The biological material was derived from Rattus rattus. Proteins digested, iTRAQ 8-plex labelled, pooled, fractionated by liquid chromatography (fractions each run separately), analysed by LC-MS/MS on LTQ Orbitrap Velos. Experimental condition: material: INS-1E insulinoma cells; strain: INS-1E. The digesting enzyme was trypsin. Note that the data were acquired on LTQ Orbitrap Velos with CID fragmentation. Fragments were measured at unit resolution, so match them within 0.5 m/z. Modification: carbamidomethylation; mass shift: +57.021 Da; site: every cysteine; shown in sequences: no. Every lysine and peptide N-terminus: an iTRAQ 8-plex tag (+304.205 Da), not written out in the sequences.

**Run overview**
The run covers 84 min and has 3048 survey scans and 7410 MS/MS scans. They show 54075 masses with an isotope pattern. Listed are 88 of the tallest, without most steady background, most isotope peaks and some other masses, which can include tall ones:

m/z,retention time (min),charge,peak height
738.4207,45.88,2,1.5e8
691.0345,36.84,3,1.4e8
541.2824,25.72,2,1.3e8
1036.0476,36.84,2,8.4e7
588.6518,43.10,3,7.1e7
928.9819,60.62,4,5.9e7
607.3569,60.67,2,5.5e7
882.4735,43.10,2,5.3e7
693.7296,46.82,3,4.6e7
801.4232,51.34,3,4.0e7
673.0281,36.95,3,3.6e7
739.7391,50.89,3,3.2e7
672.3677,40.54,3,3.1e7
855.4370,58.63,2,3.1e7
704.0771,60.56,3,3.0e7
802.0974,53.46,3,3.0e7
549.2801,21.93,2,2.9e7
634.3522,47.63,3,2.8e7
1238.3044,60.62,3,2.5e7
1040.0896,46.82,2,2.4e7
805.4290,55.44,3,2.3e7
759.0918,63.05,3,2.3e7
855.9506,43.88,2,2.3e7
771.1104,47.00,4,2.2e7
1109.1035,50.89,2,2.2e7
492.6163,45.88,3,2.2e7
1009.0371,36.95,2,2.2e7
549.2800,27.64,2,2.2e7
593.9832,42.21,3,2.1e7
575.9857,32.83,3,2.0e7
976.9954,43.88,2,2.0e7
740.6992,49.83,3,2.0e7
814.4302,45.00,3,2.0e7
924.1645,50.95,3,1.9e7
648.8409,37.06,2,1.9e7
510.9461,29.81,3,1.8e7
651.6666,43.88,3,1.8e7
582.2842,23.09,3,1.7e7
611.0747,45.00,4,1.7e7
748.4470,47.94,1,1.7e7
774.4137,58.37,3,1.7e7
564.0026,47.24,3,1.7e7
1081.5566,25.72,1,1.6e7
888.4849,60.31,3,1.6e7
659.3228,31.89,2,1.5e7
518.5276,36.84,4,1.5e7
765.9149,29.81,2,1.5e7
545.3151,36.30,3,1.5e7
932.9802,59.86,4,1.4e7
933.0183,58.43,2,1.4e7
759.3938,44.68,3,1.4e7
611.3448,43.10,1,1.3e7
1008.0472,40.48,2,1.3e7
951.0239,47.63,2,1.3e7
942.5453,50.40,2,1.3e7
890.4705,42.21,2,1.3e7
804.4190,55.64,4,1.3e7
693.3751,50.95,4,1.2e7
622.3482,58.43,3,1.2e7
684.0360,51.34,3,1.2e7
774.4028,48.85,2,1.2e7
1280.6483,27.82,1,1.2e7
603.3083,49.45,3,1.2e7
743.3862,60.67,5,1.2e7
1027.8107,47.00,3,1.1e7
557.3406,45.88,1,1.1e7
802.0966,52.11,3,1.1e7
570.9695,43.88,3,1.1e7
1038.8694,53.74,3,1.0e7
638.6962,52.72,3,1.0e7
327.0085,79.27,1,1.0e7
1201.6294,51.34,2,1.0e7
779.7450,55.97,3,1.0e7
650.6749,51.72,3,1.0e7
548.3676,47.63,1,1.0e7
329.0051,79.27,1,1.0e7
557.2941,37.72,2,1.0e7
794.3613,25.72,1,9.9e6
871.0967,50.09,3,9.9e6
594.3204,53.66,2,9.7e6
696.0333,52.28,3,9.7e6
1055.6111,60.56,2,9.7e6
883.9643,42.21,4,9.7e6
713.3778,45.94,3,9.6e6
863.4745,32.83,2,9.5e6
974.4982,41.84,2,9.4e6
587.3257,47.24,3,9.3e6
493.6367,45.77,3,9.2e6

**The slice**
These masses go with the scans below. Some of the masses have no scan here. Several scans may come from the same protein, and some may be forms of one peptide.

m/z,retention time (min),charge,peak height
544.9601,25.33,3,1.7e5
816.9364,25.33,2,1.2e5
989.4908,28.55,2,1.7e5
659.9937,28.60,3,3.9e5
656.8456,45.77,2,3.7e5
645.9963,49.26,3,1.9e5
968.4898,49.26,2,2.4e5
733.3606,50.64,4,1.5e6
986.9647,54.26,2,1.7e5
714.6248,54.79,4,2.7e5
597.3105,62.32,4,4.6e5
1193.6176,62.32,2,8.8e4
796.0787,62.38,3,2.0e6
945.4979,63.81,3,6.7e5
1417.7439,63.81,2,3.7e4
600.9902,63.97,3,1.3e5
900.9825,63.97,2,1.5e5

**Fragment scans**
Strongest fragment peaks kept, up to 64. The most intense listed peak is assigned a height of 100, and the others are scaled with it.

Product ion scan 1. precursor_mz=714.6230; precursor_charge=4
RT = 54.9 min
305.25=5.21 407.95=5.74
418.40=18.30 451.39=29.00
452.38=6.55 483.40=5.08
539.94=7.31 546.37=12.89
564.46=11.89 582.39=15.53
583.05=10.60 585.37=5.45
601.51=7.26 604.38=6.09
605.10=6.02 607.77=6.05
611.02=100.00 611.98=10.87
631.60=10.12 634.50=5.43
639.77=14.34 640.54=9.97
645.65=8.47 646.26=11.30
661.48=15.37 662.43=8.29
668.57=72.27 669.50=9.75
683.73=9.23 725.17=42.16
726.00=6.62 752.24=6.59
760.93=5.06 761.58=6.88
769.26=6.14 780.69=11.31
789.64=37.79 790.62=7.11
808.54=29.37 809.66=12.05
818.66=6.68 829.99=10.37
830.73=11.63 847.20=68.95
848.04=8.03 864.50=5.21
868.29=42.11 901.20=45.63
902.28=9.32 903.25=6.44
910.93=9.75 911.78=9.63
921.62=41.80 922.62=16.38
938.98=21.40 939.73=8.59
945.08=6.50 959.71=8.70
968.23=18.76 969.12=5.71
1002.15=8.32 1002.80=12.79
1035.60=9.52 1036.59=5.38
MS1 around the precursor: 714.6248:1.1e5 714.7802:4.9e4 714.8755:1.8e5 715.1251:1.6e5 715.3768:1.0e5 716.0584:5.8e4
Suggested sequence: IQDFLNQDELDPQCVERK
How sure: 0.99
Annotation: b(1)+ at 418.40, y(1)+ at 451.39, y(1)+ M+1 at 452.38, b(2)+ at 546.37, y(7)++ at 611.02, b(3)+ at 661.48, b(3)+ M+1 at 662.43, y(8)++ at 668.57, y(14)+++ at 683.73, y(9)++ at 725.17, b(10)++ at 760.93, y(10)++ at 789.64, b(4)+ at 808.54, b(4)+ M+1 at 809.66, y(11)++ at 847.20, y(12)++ at 910.93, b(5)+ at 921.62, b(5)+ M+1 at 922.62, y(13)++ at 968.23, b(14)-H2O++ at 1002.15, b(6)+ at 1035.60, b(6)+ M+1 at 1036.59

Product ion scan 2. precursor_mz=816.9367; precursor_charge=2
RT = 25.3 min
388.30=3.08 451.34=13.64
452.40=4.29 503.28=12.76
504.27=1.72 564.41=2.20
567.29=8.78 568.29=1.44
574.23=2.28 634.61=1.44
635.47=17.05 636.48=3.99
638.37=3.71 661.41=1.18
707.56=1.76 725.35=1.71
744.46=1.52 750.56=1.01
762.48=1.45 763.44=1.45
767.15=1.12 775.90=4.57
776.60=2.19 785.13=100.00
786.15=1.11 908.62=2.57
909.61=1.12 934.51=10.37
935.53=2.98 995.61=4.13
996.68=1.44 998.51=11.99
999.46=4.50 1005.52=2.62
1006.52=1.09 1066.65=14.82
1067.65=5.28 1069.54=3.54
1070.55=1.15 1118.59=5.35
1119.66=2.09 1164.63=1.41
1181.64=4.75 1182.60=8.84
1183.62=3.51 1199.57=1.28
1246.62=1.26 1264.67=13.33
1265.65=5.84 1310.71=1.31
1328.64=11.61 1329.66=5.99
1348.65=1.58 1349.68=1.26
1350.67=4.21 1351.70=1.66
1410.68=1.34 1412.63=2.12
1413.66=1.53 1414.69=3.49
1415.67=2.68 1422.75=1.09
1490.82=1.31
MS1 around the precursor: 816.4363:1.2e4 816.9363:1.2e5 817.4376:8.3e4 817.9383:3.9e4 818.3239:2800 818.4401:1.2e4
Suggested sequence: M[Oxidation]DASTGDAIK
How sure: 0.99
Annotation: y(1)+ at 451.34, y(2)+ at 564.41, b(2)+ at 567.29, b(2)+ M+1 at 568.29, y(3)+ at 635.47, y(3)+ M+1 at 636.48, b(3)+ at 638.37, y(6)+ at 908.62, y(6)+ M+1 at 909.61, y(7)+ at 995.61, y(7)+ M+1 at 996.68, b(7)+ at 998.51, b(7)+ M+1 at 999.46, y(8)+ at 1066.65, y(8)+ M+1 at 1067.65, b(8)+ at 1069.54, b(8)+ M+1 at 1070.55, y(9)+ at 1181.64, b(9)+ at 1182.60, b(9)+ M+1 at 1183.62

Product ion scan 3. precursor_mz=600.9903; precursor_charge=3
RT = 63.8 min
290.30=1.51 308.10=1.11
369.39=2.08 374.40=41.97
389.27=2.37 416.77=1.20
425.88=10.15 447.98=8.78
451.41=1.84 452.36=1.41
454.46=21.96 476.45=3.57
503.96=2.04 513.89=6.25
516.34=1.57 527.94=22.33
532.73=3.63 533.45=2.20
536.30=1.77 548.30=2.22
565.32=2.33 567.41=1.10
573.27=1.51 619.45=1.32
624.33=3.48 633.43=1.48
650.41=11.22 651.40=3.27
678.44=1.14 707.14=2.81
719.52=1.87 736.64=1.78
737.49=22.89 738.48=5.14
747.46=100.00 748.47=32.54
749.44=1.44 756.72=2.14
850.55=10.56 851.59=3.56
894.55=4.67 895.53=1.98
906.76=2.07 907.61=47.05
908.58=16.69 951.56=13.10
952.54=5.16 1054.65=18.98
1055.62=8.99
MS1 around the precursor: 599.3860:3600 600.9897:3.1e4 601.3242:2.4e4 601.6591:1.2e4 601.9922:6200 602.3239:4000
Suggested sequence: FDGLLGFPGGFVDR
How sure: 0.99
Annotation: y(7)++ at 374.40, y(3)+ at 389.27, b(5)++ at 425.88, y(8)++ at 447.98, b(6)++ at 454.46, y(9)++ at 476.45, b(7)++ at 527.94, y(10)++ at 532.73, b(2)+ at 567.41, y(6)+ at 650.41, y(6)+ M+1 at 651.40, b(11)++ at 707.14, b(4)+ at 737.49, b(4)+ M+1 at 738.48, y(7)+ at 747.46, y(7)+ M+1 at 748.47, b(12)++ at 756.72, b(5)+ at 850.55, b(5)+ M+1 at 851.59, y(8)+ at 894.55, y(8)+ M+1 at 895.53, b(6)+ at 907.61, b(6)+ M+1 at 908.58, y(9)+ at 951.56, y(9)+ M+1 at 952.54, b(7)+ at 1054.65, b(7)+ M+1 at 1055.62

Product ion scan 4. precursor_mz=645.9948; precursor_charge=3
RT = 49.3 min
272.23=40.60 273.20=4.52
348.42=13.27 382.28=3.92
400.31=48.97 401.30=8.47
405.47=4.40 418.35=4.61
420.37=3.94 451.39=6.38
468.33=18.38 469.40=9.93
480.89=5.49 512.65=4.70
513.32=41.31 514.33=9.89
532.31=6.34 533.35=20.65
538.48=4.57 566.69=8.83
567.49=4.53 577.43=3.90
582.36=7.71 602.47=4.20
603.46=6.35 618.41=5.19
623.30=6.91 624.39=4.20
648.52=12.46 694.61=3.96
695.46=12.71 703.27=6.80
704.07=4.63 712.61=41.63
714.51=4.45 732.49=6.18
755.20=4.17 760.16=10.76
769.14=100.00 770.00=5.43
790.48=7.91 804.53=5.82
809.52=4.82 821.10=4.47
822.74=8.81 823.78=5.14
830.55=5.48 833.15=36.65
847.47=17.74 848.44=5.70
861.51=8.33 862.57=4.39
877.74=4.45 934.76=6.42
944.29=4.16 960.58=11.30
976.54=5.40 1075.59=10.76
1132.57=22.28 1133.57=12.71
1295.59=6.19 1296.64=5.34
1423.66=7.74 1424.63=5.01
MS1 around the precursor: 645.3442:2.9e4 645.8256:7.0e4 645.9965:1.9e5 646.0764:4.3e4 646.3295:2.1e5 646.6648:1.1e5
Suggested sequence: YYTDLN[Deamidated]GYQIQPR
How sure: 0.99
Annotation: y(2)+ at 272.23, y(3)-H2O+ at 382.28, y(3)+ at 400.31, y(3)+ M+1 at 401.30, b(1)+ at 468.33, y(4)+ at 513.32, y(4)+ M+1 at 514.33, b(6)++ at 538.48, b(7)++ at 566.69, b(8)++ at 648.52, b(9)++ at 712.61, b(3)-H2O+ at 714.51, b(3)+ at 732.49, b(10)-H2O++ at 760.16, b(10)++ at 769.14, y(6)+ at 804.53, b(11)++ at 833.15, b(4)+ at 847.47, b(4)+ M+1 at 848.44, y(7)+ at 861.51, y(7)+ M+1 at 862.57, b(5)+ at 960.58, y(8)+ at 976.54, b(6)+ at 1075.59, b(7)+ at 1132.57, b(7)+ M+1 at 1133.57, b(8)+ at 1295.59, b(8)+ M+1 at 1296.64, b(9)+ at 1423.66, b(9)+ M+1 at 1424.63

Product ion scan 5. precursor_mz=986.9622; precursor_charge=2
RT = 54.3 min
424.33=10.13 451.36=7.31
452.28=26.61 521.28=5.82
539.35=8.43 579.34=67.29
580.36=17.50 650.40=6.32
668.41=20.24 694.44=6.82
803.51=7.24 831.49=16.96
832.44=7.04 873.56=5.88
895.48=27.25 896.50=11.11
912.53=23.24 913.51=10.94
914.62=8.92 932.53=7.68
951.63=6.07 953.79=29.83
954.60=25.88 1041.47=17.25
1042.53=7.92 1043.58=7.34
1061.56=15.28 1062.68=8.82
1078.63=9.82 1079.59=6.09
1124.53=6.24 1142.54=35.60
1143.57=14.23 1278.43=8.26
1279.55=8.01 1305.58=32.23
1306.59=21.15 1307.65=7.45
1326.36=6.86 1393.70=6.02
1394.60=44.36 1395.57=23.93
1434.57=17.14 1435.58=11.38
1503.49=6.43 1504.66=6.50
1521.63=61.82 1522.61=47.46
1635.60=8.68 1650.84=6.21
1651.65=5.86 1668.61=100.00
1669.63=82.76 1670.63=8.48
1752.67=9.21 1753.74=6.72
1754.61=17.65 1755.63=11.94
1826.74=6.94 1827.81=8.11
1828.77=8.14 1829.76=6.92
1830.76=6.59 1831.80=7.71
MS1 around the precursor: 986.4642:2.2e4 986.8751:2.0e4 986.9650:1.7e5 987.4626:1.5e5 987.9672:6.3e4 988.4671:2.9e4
Suggested sequence: FSEYTEW[Dioxidation]DLQYR
How sure: 0.90
Annotation: a(1)+ at 424.33, b(1)+ at 452.28, b(2)+ at 539.35, y(4)+ at 579.34, y(4)+ M+1 at 580.36, b(3)-H2O+ at 650.40, b(3)+ at 668.41, y(5)+ at 694.44, a(4)+ at 803.51, b(4)+ at 831.49, b(4)+ M+1 at 832.44, y(6)-NH3+ at 895.48, y(6)-NH3+ M+1 at 896.50, y(6)+ at 912.53, y(6)+ M+1 at 913.51, b(5)+ at 932.53, y(7)+ at 1041.47, y(7)+ M+1 at 1042.53, b(6)+ at 1061.56, b(6)+ M+1 at 1062.68, y(8)-H2O+ at 1124.53, y(8)+ at 1142.54, y(8)+ M+1 at 1143.57, y(9)+ at 1305.58, y(9)+ M+1 at 1306.59, b(8)+ at 1394.60, b(8)+ M+1 at 1395.57, y(10)+ at 1434.57, y(10)+ M+1 at 1435.58, y(11)-NH3+ at 1504.66, y(11)+ at 1521.63, y(11)+ M+1 at 1522.61

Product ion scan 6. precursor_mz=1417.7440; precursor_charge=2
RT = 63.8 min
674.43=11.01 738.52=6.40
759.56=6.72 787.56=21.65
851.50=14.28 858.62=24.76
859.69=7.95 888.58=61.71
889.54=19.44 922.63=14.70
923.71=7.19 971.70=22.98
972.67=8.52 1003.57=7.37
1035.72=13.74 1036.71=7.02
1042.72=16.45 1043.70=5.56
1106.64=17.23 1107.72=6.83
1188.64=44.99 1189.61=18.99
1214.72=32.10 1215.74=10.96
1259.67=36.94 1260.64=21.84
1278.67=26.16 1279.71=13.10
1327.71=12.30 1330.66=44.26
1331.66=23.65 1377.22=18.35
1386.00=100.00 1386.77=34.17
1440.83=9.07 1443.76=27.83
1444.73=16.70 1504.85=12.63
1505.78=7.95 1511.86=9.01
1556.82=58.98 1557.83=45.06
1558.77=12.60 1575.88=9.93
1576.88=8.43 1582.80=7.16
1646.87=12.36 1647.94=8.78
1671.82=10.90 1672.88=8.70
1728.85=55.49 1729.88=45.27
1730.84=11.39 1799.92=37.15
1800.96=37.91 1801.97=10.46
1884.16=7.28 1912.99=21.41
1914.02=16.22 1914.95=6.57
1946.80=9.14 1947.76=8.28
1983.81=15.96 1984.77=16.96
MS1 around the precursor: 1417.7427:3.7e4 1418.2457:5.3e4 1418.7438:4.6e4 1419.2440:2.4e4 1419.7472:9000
Suggested sequence: ATM[Oxidation]NLALAGDILAAGQDAQCQLLR
How sure: 0.99
Annotation: b(4)+ at 738.52, b(5)+ at 851.50, y(7)+ at 888.58, y(7)+ M+1 at 889.54, b(6)+ at 922.63, b(6)+ M+1 at 923.71, y(8)+ at 1003.57, b(7)+ at 1035.72, b(7)+ M+1 at 1036.71, b(8)+ at 1106.64, b(8)+ M+1 at 1107.72, y(10)+ at 1188.64, y(10)+ M+1 at 1189.61, y(11)+ at 1259.67, b(10)+ at 1278.67, b(10)+ M+1 at 1279.71, y(12)+ at 1330.66, y(12)+ M+1 at 1331.66, y(13)+ at 1443.76, y(13)+ M+1 at 1444.73, b(12)+ at 1504.85, b(12)+ M+1 at 1505.78, y(14)+ at 1556.82, y(14)+ M+1 at 1557.83, b(13)+ at 1575.88, b(13)+ M+1 at 1576.88, b(14)+ at 1646.87, b(14)+ M+1 at 1647.94, y(15)+ at 1671.82, y(15)+ M+1 at 1672.88, y(16)+ at 1728.85, y(16)+ M+1 at 1729.88, y(17)+ at 1799.92, y(17)+ M+1 at 1800.96, y(18)+ at 1912.99, y(18)+ M+1 at 1914.02

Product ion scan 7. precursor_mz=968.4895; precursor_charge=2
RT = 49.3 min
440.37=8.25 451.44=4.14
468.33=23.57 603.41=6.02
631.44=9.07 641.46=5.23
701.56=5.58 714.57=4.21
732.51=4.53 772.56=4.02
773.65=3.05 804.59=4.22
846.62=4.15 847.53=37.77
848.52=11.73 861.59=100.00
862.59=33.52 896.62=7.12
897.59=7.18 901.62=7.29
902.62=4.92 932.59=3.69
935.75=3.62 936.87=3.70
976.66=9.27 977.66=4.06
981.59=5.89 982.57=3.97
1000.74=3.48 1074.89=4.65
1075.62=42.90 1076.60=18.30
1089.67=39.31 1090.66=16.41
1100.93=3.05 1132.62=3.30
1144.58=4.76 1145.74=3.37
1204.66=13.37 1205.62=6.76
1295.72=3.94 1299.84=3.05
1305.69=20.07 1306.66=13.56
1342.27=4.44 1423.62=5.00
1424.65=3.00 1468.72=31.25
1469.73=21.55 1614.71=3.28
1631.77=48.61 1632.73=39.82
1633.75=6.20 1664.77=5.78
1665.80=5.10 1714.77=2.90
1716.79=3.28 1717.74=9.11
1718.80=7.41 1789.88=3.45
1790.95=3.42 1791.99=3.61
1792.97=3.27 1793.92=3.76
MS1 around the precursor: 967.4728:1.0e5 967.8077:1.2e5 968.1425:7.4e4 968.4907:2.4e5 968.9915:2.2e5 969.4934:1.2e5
The same neutral mass as scan 4, at another charge and at about the same time. Recurring here: scan 4's b(4)+, b(6)+, b(7)+, b(8)+, b(9)+, y(6)+, y(7)+ and y(8)+.
Suggested sequence: YYTDLN[Deamidated]GYQIQPR
How sure: 0.99
Annotation: a(1)+ at 440.37, b(1)+ at 468.33, a(2)+ at 603.41, b(2)+ at 631.44, y(5)+ at 641.46, b(3)-H2O+ at 714.57, b(3)+ at 732.51, y(6)+ at 804.59, b(4)+ at 847.53, b(4)+ M+1 at 848.52, y(7)+ at 861.59, y(7)+ M+1 at 862.59, a(5)+ at 932.59, y(8)+ at 976.66, y(8)+ M+1 at 977.66, b(6)+ at 1075.62, b(6)+ M+1 at 1076.60, y(9)+ at 1089.67, y(9)+ M+1 at 1090.66, b(7)+ at 1132.62, y(10)+ at 1204.66, y(10)+ M+1 at 1205.62, b(8)+ at 1295.72, y(11)+ at 1305.69, y(11)+ M+1 at 1306.66, b(9)+ at 1423.62, b(9)+ M+1 at 1424.65, y(12)+ at 1468.72, y(12)+ M+1 at 1469.73, b(11)+ at 1664.77, b(11)+ M+1 at 1665.80

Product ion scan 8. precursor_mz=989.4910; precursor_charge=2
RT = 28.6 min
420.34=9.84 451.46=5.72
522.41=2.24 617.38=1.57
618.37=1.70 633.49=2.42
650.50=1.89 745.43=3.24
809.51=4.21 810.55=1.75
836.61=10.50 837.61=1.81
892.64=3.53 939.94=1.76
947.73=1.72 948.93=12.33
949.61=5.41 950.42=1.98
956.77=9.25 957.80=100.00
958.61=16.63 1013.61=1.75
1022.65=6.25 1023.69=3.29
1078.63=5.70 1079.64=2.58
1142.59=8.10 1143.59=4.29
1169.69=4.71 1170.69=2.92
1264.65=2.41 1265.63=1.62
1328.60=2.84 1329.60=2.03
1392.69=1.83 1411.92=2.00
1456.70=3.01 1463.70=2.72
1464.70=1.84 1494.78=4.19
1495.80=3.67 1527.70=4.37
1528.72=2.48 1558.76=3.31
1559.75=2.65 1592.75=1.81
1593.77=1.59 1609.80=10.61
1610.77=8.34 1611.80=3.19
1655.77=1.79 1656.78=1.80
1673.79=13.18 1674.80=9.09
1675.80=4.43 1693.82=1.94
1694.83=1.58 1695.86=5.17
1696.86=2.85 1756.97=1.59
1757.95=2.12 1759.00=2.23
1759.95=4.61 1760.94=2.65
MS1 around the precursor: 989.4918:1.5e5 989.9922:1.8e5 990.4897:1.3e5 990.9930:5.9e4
Suggested sequence: DM[Oxidation]NQFGEGEQAK
How sure: 0.99
Annotation: b(1)+ at 420.34, y(1)+ at 451.46, y(2)+ at 522.41, y(3)-NH3+ at 633.49, y(3)+ at 650.50, b(4)+ at 809.51, b(4)+ M+1 at 810.55, y(5)+ at 836.61, y(5)+ M+1 at 837.61, b(6)+ at 1013.61, y(7)+ at 1022.65, y(7)+ M+1 at 1023.69, b(7)+ at 1142.59, b(7)+ M+1 at 1143.59, y(8)+ at 1169.69, y(8)+ M+1 at 1170.69, b(9)+ at 1328.60, b(9)+ M+1 at 1329.60, b(10)+ at 1456.70, b(11)+ at 1527.70, b(11)+ M+1 at 1528.72, y(11)+ at 1558.76, y(11)+ M+1 at 1559.75

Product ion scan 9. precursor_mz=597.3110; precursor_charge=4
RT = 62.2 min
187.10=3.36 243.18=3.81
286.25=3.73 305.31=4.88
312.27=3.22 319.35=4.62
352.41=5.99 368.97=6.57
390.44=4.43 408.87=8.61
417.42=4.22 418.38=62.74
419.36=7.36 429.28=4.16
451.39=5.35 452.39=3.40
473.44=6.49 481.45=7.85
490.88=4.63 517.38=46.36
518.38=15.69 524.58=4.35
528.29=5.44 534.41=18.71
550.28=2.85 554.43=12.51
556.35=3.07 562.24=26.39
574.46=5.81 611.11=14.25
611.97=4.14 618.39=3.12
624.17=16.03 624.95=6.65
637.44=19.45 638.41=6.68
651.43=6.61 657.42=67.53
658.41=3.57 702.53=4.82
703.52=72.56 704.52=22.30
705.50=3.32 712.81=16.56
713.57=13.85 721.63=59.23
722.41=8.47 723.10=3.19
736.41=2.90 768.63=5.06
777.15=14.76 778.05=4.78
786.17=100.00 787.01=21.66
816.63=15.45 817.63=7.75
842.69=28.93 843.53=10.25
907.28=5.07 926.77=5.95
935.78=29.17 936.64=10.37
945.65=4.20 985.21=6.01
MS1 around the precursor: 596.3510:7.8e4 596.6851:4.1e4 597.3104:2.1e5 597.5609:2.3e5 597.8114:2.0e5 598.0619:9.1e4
Suggested sequence: IVGELEQM[Oxidation]VSEDVPLDHR
How sure: 0.99
Annotation: y(2)+ at 312.27, a(1)+ at 390.44, b(5)++ at 408.87, b(1)+ at 418.38, b(1)+ M+1 at 419.36, b(2)+ at 517.38, b(2)+ M+1 at 518.38, y(9)++ at 534.41, y(14)+++ at 562.24, b(3)+ at 574.46, b(8)++ at 611.11, y(16)+++ at 624.17, y(5)+ at 637.44, y(5)+ M+1 at 638.41, y(11)++ at 657.42, b(4)+ at 703.52, b(4)+ M+1 at 704.52, y(12)++ at 721.63, y(6)+ at 736.41, b(11)++ at 768.63, y(13)-H2O++ at 777.15, y(13)++ at 786.17, b(5)+ at 816.63, b(5)+ M+1 at 817.63, y(14)++ at 842.69, y(16)++ at 935.78, b(6)+ at 945.65, y(17)++ at 985.21

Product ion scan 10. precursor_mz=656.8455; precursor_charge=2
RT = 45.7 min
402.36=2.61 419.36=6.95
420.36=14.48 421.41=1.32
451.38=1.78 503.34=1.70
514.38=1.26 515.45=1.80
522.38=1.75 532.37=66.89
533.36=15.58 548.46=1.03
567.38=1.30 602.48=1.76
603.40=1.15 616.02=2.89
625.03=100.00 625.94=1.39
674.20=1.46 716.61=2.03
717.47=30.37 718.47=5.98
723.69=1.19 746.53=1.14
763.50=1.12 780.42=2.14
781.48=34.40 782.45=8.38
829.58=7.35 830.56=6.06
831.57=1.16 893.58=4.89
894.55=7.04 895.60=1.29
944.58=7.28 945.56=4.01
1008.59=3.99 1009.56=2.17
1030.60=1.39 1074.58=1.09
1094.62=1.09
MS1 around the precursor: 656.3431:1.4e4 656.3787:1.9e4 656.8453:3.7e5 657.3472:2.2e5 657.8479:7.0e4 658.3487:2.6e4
Suggested sequence: DM[Oxidation]VDIPFR
How sure: 0.95
Annotation: y(3)-NH3+ at 402.36, y(3)+ at 419.36, b(1)+ at 420.36, b(1)+ M+1 at 421.41, y(4)+ at 532.37, y(4)+ M+1 at 533.36, b(4)+ at 781.48, b(4)+ M+1 at 782.45, y(7)+ at 893.58, b(5)+ at 894.55, b(5)+ M+1 at 895.60

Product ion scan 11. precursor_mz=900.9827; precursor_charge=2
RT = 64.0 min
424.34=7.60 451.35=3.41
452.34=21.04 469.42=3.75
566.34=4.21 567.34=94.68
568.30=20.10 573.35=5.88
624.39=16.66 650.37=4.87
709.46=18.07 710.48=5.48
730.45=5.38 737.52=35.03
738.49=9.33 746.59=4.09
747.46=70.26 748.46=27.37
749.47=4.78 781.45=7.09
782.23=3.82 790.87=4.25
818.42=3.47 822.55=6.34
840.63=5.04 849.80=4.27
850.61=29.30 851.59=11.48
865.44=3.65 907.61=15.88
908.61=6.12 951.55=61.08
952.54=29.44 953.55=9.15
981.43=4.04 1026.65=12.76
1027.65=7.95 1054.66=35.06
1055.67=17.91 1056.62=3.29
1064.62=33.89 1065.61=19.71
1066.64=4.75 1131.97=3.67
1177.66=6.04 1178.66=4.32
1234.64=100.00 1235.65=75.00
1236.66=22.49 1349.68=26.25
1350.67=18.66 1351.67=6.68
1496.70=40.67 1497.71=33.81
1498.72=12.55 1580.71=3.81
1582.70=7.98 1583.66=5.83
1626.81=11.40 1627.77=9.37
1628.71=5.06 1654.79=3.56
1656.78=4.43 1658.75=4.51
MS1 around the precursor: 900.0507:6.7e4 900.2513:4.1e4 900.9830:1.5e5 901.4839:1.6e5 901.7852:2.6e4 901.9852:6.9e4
Same neutral mass as scan 3, in a different charge state and at about the same time. Shared peaks include that scan's b(2)+, b(4)+, b(5)+, b(6)+, b(7)+, y(6)+, y(7)+ and y(9)+.
Suggested sequence: FDGLLGFPGGFVDR
How sure: 0.99
Annotation: a(1)+ at 424.34, b(1)+ at 452.34, b(2)+ at 567.34, b(2)+ M+1 at 568.30, b(3)+ at 624.39, y(6)+ at 650.37, a(4)+ at 709.46, y(7)-NH3+ at 730.45, b(4)+ at 737.52, b(4)+ M+1 at 738.49, y(7)+ at 747.46, y(7)+ M+1 at 748.46, a(5)+ at 822.55, b(5)+ at 850.61, b(5)+ M+1 at 851.59, b(6)+ at 907.61, b(6)+ M+1 at 908.61, y(9)+ at 951.55, y(9)+ M+1 at 952.54, a(7)+ at 1026.65, b(7)+ at 1054.66, b(7)+ M+1 at 1055.67, y(10)+ at 1064.62, y(10)+ M+1 at 1065.61, y(11)+ at 1177.66, y(11)+ M+1 at 1178.66, y(12)+ at 1234.64, y(12)+ M+1 at 1235.65, y(13)+ at 1349.68, y(13)+ M+1 at 1350.67, b(13)+ at 1626.81, b(13)+ M+1 at 1627.77

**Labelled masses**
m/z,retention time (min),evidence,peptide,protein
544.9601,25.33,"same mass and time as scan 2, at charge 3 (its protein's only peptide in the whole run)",M[Oxidation]DASTGDAIK,Fermt2 (rests on one peptide)
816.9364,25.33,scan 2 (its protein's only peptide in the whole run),M[Oxidation]DASTGDAIK,Fermt2 (rests on one peptide)
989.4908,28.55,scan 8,DM[Oxidation]NQFGEGEQAK,Hdlbp
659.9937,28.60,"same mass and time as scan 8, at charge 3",DM[Oxidation]NQFGEGEQAK,Hdlbp
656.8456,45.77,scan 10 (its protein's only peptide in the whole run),DM[Oxidation]VDIPFR,Exd2 (rests on one peptide)
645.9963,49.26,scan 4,YYTDLN[Deamidated]GYQIQPR,Man2a1
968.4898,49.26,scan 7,YYTDLN[Deamidated]GYQIQPR,Man2a1
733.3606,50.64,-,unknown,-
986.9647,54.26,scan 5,FSEYTEW[Dioxidation]DLQYR,Man2a1
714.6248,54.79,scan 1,IQDFLNQDELDPQCVERK,Abcc3
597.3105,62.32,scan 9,IVGELEQM[Oxidation]VSEDVPLDHR,Hdlbp
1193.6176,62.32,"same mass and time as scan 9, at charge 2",IVGELEQM[Oxidation]VSEDVPLDHR,Hdlbp
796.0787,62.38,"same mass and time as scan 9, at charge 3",IVGELEQM[Oxidation]VSEDVPLDHR,Hdlbp
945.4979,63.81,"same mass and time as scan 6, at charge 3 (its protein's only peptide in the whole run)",ATM[Oxidation]NLALAGDILAAGQDAQCQLLR,Preb (rests on one peptide)
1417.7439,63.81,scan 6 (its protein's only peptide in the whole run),ATM[Oxidation]NLALAGDILAAGQDAQCQLLR,Preb (rests on one peptide)
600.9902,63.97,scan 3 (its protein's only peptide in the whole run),FDGLLGFPGGFVDR,Nudt16l1 (rests on one peptide)
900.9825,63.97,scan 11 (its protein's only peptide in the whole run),FDGLLGFPGGFVDR,Nudt16l1 (rests on one peptide)

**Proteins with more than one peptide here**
- Scans 4, 5 and 7: 2 peptides of Alpha-mannosidase 2 (Man2a1, P28494, Rattus norvegicus). These scans cover residues 428-439 and 893-905 of its 1148 residues.
- Scans 8 and 9: 2 peptides of Vigilin (Hdlbp, Q9Z1A6, Rattus norvegicus). These scans cover residues 91-102 and 1120-1137 of its 1268 residues.